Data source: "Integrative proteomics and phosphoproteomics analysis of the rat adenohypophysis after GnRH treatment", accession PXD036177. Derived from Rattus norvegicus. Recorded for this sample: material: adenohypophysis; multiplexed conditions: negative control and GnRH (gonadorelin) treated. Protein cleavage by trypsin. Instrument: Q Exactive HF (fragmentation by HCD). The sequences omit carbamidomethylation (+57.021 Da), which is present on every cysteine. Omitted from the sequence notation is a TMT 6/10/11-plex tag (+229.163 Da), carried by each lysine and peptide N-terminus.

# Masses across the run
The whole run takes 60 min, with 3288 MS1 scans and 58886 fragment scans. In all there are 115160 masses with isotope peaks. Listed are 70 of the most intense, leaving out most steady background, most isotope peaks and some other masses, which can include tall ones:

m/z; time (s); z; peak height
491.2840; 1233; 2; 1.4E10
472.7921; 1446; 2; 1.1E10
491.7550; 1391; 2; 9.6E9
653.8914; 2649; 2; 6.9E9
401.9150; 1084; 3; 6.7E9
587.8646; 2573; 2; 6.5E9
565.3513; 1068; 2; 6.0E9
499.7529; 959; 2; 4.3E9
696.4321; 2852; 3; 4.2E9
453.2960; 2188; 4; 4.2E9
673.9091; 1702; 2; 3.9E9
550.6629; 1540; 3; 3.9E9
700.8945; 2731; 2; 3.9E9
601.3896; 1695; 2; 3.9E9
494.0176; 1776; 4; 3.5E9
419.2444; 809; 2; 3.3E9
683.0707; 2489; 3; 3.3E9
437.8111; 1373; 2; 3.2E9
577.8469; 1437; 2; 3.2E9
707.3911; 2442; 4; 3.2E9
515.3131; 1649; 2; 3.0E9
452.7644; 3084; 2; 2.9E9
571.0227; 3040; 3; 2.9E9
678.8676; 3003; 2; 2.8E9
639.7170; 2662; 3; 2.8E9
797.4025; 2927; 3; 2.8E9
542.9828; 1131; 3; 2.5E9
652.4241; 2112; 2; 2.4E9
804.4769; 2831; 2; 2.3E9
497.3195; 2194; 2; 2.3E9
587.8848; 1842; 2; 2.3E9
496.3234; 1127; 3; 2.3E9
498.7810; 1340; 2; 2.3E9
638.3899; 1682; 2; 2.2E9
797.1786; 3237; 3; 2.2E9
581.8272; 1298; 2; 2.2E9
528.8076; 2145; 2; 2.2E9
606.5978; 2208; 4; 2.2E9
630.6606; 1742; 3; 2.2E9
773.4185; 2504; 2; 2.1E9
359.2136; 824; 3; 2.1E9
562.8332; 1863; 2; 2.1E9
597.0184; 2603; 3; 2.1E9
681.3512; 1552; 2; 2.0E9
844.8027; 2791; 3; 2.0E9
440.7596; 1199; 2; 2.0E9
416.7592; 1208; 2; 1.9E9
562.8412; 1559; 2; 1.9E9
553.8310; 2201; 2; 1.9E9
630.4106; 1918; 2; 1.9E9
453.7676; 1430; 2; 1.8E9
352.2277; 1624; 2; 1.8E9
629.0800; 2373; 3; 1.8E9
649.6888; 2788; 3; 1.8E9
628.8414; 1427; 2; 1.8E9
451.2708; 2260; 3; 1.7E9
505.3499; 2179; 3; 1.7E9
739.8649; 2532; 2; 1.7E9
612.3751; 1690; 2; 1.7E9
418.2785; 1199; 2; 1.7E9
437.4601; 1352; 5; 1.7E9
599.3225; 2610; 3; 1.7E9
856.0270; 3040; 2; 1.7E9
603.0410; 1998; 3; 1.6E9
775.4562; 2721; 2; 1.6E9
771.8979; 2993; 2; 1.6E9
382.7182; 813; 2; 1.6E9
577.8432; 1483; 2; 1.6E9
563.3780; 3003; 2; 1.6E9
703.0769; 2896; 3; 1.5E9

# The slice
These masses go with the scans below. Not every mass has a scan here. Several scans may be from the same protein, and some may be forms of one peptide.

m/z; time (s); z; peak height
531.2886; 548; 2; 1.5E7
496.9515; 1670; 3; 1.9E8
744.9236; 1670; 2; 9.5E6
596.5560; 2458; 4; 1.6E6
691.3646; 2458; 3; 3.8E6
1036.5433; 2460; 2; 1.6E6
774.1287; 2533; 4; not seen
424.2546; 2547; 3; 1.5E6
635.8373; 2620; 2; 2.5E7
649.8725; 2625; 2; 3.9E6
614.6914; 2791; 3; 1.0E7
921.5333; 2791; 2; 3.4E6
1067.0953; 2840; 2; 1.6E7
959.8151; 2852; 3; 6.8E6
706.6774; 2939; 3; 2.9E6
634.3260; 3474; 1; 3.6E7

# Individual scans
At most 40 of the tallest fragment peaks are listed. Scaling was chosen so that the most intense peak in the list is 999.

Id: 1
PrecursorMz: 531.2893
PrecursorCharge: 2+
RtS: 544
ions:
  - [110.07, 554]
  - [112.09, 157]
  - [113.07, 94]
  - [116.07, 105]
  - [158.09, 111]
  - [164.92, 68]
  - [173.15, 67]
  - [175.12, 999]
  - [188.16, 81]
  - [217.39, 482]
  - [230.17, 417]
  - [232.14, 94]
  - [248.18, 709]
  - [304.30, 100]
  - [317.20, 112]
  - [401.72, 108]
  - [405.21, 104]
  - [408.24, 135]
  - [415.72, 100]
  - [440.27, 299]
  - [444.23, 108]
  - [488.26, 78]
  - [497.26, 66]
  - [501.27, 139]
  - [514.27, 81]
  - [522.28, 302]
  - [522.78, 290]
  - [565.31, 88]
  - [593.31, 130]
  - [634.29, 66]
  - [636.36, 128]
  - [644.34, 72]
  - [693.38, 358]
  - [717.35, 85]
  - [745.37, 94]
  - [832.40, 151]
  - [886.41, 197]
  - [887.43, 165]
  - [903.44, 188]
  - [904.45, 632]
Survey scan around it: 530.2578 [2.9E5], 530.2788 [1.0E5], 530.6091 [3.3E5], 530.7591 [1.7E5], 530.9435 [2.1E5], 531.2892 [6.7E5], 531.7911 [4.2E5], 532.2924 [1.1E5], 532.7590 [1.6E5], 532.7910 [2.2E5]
Proposed peptide: STFAGHGR (99%)
Protein: Lysosomal alpha-glucosidase (Gaa, Q6P7A9)
Peak labels: 175.12 [y1], 110.07 [imm H], 230.17 [intact tag], 693.38 [b5], 522.28 [precursor-H2O^2], 522.78 [precursor-NH3^2], 112.09 [imm R-NH3], 636.36 [b4], 317.20 [b1], 158.09 [y1-NH3], 444.23 [b7^2], 415.72 [b6^2], 232.14 [y2], 745.37 [y7], 565.31 [b3], 497.26 [y5]

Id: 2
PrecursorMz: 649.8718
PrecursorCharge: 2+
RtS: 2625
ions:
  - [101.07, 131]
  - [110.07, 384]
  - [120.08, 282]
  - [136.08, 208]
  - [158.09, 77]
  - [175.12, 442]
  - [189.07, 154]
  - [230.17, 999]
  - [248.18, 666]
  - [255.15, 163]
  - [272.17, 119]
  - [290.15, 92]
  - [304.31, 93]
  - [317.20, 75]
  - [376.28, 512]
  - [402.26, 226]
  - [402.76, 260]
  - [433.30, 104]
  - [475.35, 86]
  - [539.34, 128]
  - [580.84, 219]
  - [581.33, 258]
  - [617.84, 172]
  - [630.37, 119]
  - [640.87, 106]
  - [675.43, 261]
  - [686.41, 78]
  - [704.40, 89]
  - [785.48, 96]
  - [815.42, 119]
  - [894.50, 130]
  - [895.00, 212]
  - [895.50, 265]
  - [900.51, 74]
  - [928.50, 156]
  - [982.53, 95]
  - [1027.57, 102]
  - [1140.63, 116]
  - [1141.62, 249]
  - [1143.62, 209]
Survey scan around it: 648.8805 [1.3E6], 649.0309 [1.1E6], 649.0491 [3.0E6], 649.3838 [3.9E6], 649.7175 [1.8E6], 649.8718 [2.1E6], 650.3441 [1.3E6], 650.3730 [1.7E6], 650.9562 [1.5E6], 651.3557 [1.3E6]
Proposed peptide: SYFSTLVPR (85%) / anything else (15%)
Protein: Protein phosphatase 1 regulatory subunit (Ppp1r12b, A6ICC9)
Peak labels: 230.17 [intact tag], 175.12 [y1], 120.08 [imm F], 136.08 [imm Y], 255.15 [y2-NH3], 928.50 [b6], 815.42 [b5], 272.17 [y2], 640.87 [precursor-H2O^2], 1027.57 [b7], 982.53 [y8], 158.09 [y1-NH3], 317.20 [b1], 900.51 [a6]

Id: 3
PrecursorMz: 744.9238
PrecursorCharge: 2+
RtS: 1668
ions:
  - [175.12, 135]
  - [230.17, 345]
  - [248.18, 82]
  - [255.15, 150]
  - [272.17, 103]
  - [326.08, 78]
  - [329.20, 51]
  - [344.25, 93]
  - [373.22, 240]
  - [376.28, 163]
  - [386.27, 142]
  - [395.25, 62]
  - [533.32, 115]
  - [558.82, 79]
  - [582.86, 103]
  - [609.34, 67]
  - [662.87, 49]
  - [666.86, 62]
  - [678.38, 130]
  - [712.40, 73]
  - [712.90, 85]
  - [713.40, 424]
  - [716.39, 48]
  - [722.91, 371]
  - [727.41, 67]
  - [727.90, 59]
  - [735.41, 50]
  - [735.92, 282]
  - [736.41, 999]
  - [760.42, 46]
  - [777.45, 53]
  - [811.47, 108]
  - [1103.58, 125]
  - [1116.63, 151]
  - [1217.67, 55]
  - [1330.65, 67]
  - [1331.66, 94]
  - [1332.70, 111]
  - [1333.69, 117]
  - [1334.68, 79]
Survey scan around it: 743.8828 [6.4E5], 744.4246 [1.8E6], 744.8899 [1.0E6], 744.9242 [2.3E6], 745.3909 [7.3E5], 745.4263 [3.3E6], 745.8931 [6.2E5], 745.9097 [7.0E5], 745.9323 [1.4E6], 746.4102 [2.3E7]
Proposed peptide: RYEVPLETPR (99%)
Protein: Lysosomal alpha-glucosidase (Gaa, Q6P7A9)
Peak labels: 736.41 [precursor-NH3^2], 230.17 [intact tag], 735.92 [precursor-H2O^2], 373.22 [y3], 1116.63 [b7], 255.15 [y2-NH3], 386.27 [b1], 175.12 [y1], 678.38 [b3], 1103.58 [y9], 811.47 [y7], 272.17 [y2], 558.82 [b7^2], 712.40 [y6], 609.34 [b8^2], 1217.67 [b8], 777.45 [b4], 760.42 [b4-NH3]

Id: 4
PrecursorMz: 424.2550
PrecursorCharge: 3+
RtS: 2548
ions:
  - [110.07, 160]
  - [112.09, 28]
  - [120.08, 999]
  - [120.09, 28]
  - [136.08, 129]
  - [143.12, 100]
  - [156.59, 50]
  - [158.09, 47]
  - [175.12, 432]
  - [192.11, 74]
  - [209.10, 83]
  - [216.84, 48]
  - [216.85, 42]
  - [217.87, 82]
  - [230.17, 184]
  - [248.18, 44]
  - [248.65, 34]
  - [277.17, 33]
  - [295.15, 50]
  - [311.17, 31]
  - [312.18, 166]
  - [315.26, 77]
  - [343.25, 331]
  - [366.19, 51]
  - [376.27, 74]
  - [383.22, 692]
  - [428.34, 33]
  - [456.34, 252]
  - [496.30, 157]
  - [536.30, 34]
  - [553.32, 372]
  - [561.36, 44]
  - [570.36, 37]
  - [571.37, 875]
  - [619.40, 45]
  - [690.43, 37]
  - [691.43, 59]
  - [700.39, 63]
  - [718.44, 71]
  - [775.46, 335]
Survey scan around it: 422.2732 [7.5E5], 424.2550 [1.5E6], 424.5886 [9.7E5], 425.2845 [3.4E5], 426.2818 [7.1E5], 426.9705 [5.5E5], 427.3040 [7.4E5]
Proposed peptide: LIDFGIAHR (99%)
Protein: Death-associated protein kinase 3 (Dapk3, O88764)
Peak labels: 120.08 [imm F], 571.37 [b3], 383.22 [y3], 175.12 [y1], 553.32 [y5], 775.46 [b5], 343.25 [b1], 456.34 [b2], 230.17 [intact tag], 312.18 [y2], 110.07 [imm H], 496.30 [y4], 209.10 [int AH], 315.26 [a1], 192.11 [y3^2], 718.44 [b4], 700.39 [y6], 366.19 [y3-NH3], 295.15 [y2-NH3], 156.59 [y2^2], 158.09 [y1-NH3], 536.30 [y5-NH3], 248.65 [y4^2], 428.34 [a2], 277.17 [y5^2], 112.09 [imm R-NH3]

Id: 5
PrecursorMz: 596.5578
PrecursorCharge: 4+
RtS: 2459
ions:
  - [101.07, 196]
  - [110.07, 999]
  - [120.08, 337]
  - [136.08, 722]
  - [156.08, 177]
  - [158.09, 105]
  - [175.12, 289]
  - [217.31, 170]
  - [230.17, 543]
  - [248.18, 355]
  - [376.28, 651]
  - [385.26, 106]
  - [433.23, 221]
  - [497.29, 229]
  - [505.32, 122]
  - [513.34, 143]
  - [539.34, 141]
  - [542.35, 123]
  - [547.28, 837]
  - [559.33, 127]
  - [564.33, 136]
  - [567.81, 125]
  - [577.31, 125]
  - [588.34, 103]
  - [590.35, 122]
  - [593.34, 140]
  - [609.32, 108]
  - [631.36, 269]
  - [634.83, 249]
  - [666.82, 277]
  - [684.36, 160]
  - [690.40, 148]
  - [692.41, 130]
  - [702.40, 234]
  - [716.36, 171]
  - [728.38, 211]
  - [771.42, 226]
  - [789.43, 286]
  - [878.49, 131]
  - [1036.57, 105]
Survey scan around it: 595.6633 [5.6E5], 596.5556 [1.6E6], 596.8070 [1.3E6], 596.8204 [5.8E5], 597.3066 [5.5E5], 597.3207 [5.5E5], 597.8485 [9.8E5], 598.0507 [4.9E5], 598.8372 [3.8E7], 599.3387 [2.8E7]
Proposed peptide: SLSGGASYVDFLCHM(+15.99)HK (99%)
Protein: SEC24 homolog C, COPII coat complex component (Sec24c, A0A0G2K626)
Peak labels: 110.07 [imm H], 136.08 [imm Y], 376.28 [y1], 230.17 [intact tag], 120.08 [imm F], 789.43 [b7], 666.82 [y8^2], 631.36 [b5], 634.83 [y8-CH4SO^2], 702.40 [b6], 771.42 [b7-H2O], 716.36 [y9^2], 684.36 [y9-CH4SO^2], 513.34 [y2], 577.31 [y7-CH4SO^2], 609.32 [y7^2]

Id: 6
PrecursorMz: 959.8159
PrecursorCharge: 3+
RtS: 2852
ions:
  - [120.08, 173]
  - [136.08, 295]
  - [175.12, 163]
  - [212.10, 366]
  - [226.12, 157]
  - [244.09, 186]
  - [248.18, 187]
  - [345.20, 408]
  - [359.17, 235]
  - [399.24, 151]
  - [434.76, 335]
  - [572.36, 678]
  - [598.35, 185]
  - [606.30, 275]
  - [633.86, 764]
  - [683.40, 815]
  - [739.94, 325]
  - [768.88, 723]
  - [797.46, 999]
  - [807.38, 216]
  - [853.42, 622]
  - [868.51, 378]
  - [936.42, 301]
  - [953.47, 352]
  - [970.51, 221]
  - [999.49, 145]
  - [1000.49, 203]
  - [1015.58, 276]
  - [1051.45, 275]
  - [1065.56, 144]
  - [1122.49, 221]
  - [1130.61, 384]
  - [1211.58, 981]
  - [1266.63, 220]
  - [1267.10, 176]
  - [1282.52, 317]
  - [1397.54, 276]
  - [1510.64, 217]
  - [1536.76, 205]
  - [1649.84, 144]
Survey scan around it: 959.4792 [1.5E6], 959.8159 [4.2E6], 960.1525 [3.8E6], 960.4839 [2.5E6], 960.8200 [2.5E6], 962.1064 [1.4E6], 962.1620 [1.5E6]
Proposed peptide: DWRPALNLAVLDCADETNSAVCR at M+2 (90%)
Protein: Sulfhydryl oxidase 1 (Qsox1, Q6IUU3)
Peak labels: 797.46 [b12^2], 683.40 [b10^2], 633.86 [b9^2], 345.20 [b1], 953.47 [precursor-NH3^3], 739.94 [b11^2], 1282.52 [y11], 936.42 [y8], 1397.54 [y12], 1051.45 [y9], 1122.49 [y10], 970.51 [b15^2], 1510.64 [y13], 807.38 [y7], 598.35 [b8^2], 175.12 [y1]

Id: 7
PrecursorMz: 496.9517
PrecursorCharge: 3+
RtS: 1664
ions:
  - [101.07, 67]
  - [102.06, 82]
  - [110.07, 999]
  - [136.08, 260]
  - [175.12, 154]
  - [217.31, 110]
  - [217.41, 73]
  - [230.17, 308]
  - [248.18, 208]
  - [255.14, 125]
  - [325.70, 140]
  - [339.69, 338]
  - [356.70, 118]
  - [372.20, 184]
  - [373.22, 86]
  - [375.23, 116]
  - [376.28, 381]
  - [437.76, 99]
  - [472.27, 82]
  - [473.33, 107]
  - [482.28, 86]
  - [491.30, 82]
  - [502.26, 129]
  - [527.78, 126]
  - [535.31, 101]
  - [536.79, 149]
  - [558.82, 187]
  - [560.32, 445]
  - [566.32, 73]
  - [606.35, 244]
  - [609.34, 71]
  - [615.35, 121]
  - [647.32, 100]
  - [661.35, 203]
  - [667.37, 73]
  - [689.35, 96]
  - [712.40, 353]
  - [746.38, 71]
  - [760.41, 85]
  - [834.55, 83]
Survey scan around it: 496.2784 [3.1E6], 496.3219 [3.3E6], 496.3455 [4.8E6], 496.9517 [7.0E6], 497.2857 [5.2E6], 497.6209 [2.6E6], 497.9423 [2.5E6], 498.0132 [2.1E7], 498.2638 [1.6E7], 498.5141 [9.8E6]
Same neutral mass as scan 3, at another charge and at about the same time. Shared peaks include that scan's b7^2, b8^2, y1, y3 and y6.
Proposed peptide: RYEVPLETPR (99%)
Protein: Lysosomal alpha-glucosidase (Gaa, Q6P7A9)
Peak labels: 712.40 [y6], 339.69 [b3^2], 230.17 [intact tag], 136.08 [imm Y], 661.35 [b3-NH3], 558.82 [b7^2], 175.12 [y1], 502.26 [y4], 255.14 [y2-NH3], 615.35 [y5], 356.70 [y6^2], 437.76 [b5^2], 373.22 [y3], 760.41 [b4-NH3], 102.06 [imm E], 609.34 [b8^2]

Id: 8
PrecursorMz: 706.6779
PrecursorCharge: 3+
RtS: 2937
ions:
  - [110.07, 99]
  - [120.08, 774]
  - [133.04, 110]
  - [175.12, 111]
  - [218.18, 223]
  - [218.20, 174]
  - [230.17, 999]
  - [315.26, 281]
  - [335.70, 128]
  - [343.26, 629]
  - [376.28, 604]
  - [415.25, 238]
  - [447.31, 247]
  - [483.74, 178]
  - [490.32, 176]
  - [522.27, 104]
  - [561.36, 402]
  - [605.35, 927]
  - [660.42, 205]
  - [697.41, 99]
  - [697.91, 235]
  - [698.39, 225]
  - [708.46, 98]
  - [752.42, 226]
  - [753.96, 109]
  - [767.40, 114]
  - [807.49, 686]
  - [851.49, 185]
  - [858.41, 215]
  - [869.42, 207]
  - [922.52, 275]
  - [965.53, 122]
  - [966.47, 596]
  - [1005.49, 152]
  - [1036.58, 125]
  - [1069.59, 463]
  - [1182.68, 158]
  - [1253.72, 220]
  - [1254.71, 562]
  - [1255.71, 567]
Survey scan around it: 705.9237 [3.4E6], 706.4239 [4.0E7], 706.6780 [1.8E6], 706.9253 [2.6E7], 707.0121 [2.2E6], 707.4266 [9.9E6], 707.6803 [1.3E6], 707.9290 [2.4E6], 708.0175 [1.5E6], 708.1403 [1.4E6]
Proposed peptide: GQPWCFFPPSYPSYR (99%)
Protein: Lysosomal alpha-glucosidase (Gaa, Q6P7A9)
Peak labels: 230.17 [intact tag], 120.08 [imm F], 966.47 [y8], 415.25 [b2], 698.39 [b4], 858.41 [b5], 869.42 [y7], 483.74 [y8^2], 1005.49 [b6], 175.12 [y1], 133.04 [imm C(cam)], 522.27 [y4]

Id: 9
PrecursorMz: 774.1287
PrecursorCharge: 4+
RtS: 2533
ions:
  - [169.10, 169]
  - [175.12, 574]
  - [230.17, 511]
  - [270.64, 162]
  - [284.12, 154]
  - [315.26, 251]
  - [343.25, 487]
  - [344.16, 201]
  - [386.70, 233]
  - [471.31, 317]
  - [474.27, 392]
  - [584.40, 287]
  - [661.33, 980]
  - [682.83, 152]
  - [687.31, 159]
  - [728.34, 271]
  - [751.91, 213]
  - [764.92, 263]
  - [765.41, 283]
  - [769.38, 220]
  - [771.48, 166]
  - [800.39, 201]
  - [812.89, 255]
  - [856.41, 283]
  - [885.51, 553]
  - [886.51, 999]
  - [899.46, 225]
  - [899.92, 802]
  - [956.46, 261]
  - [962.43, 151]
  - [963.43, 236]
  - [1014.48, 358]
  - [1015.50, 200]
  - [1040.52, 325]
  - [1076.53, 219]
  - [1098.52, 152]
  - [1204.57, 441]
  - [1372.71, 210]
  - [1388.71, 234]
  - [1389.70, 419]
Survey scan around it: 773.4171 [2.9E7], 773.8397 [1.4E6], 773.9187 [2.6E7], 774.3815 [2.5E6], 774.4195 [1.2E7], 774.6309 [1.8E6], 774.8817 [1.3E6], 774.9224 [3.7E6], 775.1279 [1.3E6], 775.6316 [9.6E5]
Proposed peptide: YM(+15.99)M(+15.99)IVDPAISSSGPAGSYRPYDEGLR (90%)
Protein: Lysosomal alpha-glucosidase (Gaa, Q6P7A9)
Peak labels: 899.92 [y17^2], 175.12 [y1], 230.17 [intact tag], 474.27 [y4], 1014.48 [b6], 1040.52 [y20^2], 856.41 [y16^2], 956.46 [y18^2], 812.89 [y15^2], 899.46 [b5], 769.38 [y14^2], 800.39 [b4], 687.31 [b3], 284.12 [int DPA]

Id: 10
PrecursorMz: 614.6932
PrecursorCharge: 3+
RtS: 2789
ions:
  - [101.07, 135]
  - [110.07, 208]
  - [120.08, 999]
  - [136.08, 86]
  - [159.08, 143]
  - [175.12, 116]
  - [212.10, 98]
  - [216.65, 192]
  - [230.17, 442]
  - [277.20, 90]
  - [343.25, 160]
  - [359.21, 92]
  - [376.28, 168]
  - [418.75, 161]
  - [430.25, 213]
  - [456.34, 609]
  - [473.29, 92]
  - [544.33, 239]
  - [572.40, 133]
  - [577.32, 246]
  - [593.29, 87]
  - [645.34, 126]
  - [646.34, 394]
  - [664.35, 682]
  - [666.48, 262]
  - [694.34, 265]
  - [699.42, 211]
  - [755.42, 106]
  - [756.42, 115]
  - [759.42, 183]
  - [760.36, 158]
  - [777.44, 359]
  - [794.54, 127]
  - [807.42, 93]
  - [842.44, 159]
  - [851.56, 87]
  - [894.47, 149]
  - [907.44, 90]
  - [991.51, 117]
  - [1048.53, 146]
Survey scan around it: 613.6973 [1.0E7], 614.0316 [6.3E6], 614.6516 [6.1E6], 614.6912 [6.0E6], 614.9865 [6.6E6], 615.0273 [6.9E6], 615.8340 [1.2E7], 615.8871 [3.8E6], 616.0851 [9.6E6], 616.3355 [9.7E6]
Proposed peptide: IIPLQGPSLTTTESR (99%)
Protein: Lysosomal alpha-glucosidase (Gaa, Q6P7A9)
Peak labels: 456.34 [b2], 230.17 [intact tag], 694.34 [y6], 666.48 [b4], 343.25 [b1], 1048.53 [y10], 101.07 [imm Q], 794.54 [b5], 645.34 [y12^2], 991.51 [y9], 175.12 [y1], 807.42 [y7], 593.29 [y5], 851.56 [b6]

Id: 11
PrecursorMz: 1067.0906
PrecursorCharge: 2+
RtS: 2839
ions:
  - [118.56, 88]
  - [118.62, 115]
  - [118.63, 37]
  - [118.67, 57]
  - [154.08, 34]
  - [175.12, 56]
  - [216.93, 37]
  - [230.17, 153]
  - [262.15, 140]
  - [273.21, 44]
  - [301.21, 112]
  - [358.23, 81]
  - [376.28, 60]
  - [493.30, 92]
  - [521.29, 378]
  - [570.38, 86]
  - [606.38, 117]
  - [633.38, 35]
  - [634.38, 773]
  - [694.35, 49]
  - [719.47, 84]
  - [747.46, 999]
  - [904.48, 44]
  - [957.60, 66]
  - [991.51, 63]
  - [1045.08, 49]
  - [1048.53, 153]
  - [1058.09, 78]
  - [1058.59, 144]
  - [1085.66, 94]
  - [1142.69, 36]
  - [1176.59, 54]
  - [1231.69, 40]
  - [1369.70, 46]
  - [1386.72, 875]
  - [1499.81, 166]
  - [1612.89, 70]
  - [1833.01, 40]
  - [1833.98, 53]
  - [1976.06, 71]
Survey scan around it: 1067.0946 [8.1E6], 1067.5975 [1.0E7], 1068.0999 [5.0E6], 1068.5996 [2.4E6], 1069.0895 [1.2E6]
Against scan 10, this peptide measures about 291.11 Da heavier. Shared peaks include that scan's y1, y9 and y10. Shifted by that mass: that scan's b1 to 634.38 (b4 here), b2 to 747.46 (b5 here), b4 to 957.60 (b7 here), b5 to 1085.66 (b8 here), b6 to 1142.69 (b9 here).
Proposed peptide: AGYIIPLQGPSLTTTESR (99%)
Protein: Lysosomal alpha-glucosidase (Gaa, Q6P7A9)
Peak labels: 747.46 [b5], 1386.72 [y13], 634.38 [b4], 521.29 [b3], 1499.81 [y14], 230.17 [intact tag], 1048.53 [y10], 1058.59 [precursor-NH3^2], 262.15 [y2], 606.38 [a4], 301.21 [b1], 1085.66 [b8], 493.30 [a3], 719.47 [a5], 358.23 [b2], 1058.09 [precursor-H2O^2], 1612.89 [y15], 957.60 [b7], 991.51 [y9], 175.12 [y1], 1176.59 [y11], 1369.70 [y13-NH3], 273.21 [a1], 1142.69 [b9]

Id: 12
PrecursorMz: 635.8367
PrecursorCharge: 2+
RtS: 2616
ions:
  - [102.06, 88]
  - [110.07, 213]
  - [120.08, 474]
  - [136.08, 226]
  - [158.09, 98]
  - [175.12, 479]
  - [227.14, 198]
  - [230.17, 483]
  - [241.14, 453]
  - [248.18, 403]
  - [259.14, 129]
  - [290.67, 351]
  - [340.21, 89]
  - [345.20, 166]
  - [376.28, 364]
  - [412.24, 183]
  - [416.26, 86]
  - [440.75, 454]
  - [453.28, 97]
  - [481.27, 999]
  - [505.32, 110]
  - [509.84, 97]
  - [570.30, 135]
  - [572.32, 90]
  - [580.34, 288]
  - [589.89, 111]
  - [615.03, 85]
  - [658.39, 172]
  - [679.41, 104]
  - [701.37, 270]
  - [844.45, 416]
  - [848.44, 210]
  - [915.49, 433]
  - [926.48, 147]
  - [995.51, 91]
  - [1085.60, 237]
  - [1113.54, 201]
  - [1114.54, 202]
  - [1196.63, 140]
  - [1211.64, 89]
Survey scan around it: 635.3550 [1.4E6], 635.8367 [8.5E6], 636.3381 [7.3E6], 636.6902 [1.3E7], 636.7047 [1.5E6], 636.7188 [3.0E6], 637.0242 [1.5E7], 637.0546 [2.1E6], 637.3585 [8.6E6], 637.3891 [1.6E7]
Proposed peptide: DINEFFTR (99%)
Protein: Sulfhydryl oxidase 1 (Qsox1, Q6IUU3)
Peak labels: 230.17 [intact tag], 175.12 [y1], 120.08 [imm F], 701.37 [b4], 848.44 [b5], 345.20 [b1], 926.48 [y7], 570.30 [y4], 259.14 [y2-NH3], 158.09 [y1-NH3], 995.51 [b6], 572.32 [b3], 102.06 [imm E]

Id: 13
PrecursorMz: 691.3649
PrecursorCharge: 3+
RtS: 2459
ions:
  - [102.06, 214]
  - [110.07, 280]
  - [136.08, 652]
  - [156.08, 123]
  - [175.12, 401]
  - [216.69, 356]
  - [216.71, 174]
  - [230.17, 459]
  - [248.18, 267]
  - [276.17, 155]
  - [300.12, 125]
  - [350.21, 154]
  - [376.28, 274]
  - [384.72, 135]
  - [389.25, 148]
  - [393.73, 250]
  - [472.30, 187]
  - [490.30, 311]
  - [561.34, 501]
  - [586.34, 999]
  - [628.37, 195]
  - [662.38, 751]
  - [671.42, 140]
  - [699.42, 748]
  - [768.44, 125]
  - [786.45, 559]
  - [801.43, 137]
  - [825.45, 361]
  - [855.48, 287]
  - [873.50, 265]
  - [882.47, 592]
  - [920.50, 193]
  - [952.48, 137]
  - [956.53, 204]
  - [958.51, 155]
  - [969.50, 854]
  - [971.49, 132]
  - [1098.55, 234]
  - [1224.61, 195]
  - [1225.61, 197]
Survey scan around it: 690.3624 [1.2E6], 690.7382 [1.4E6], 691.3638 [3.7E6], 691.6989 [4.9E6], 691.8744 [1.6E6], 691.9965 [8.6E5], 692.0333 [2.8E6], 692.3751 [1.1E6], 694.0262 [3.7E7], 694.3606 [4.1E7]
Proposed peptide: LENLSSTESGYTATLTR (99%)
Protein: Lysosomal alpha-glucosidase (Gaa, Q6P7A9)
Peak labels: 586.34 [b3], 969.50 [y9], 662.38 [y6], 699.42 [b4], 136.08 [imm Y], 882.47 [y8], 786.45 [b5], 561.34 [y5], 230.17 [intact tag], 175.12 [y1], 825.45 [y7], 490.30 [y4], 855.48 [b6-H2O], 1098.55 [y10], 102.06 [imm E], 956.53 [b7-H2O], 472.30 [b2], 276.17 [y2], 389.25 [y3], 768.44 [b5-H2O]

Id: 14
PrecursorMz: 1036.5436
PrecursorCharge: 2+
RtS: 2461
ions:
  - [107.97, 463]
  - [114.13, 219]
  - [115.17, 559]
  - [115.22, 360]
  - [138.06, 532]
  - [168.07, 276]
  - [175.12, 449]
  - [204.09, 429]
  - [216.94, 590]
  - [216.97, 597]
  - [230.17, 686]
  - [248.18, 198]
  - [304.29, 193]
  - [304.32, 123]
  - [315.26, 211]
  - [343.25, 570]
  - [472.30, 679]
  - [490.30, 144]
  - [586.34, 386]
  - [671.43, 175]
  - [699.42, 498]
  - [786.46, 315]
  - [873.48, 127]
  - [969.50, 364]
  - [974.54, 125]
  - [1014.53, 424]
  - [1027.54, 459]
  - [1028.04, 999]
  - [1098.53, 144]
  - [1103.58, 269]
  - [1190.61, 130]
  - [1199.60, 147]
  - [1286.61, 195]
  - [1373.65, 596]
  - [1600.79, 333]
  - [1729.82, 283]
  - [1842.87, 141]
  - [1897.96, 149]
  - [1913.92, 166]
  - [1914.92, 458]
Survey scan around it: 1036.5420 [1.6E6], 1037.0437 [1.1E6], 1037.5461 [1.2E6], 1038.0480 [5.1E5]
The same neutral mass as scan 13, at another charge and at about the same time. Shared peaks include that scan's b2, b3, b4, b5, y1, y4 and y9.
Proposed peptide: LENLSSTESGYTATLTR (99%)
Protein: Lysosomal alpha-glucosidase (Gaa, Q6P7A9)
Peak labels: 1028.04 [precursor-NH3^2], 230.17 [intact tag], 472.30 [b2], 1373.65 [y13], 343.25 [b1], 699.42 [b4], 1027.54 [precursor-H2O^2], 175.12 [y1], 586.34 [b3], 969.50 [y9], 1600.79 [y15], 786.46 [b5], 1729.82 [y16], 1103.58 [b8], 315.26 [a1], 1286.61 [y12], 671.43 [a4], 1897.96 [b16], 1199.60 [y11], 490.30 [y4], 1098.53 [y10], 1190.61 [b9], 873.48 [b6], 974.54 [b7]

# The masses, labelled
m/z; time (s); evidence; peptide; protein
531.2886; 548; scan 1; STFAGHGR; Gaa
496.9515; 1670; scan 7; RYEVPLETPR; Gaa
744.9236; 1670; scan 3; RYEVPLETPR; Gaa
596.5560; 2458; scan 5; SLSGGASYVDFLCHM(+15.99)HK; Sec24c
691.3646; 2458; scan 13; LENLSSTESGYTATLTR; Gaa
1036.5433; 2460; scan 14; LENLSSTESGYTATLTR; Gaa
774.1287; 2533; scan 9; YM(+15.99)M(+15.99)IVDPAISSSGPAGSYRPYDEGLR; Gaa
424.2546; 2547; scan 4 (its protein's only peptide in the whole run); LIDFGIAHR; Dapk3 (rests on one peptide)
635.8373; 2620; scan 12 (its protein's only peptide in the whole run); DINEFFTR; Qsox1 (rests on one peptide)
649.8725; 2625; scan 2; SYFSTLVPR; Ppp1r12b
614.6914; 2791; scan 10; IIPLQGPSLTTTESR; Gaa
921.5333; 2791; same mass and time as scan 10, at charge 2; IIPLQGPSLTTTESR; Gaa
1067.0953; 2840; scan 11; AGYIIPLQGPSLTTTESR; Gaa
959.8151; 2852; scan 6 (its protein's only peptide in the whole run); DWRPALNLAVLDCADETNSAVCR at M+2; Qsox1 (rests on one peptide)
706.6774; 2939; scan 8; GQPWCFFPPSYPSYR; Gaa
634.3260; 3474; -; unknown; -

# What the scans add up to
- Scans 1, 3, 7, 8, 9, 10, 11, 13 and 14: 7 peptides of Lysosomal alpha-glucosidase (Gaa, Q6P7A9). These scans cover residues 123-154, 190-199, 438-463, 601-608 and 821-838 of its 953 residues.
- Scans 6 and 12: 2 peptides of Sulfhydryl oxidase 1 (Qsox1, Q6IUU3). These scans cover residues 92-114 and 178-185 of its 750 residues.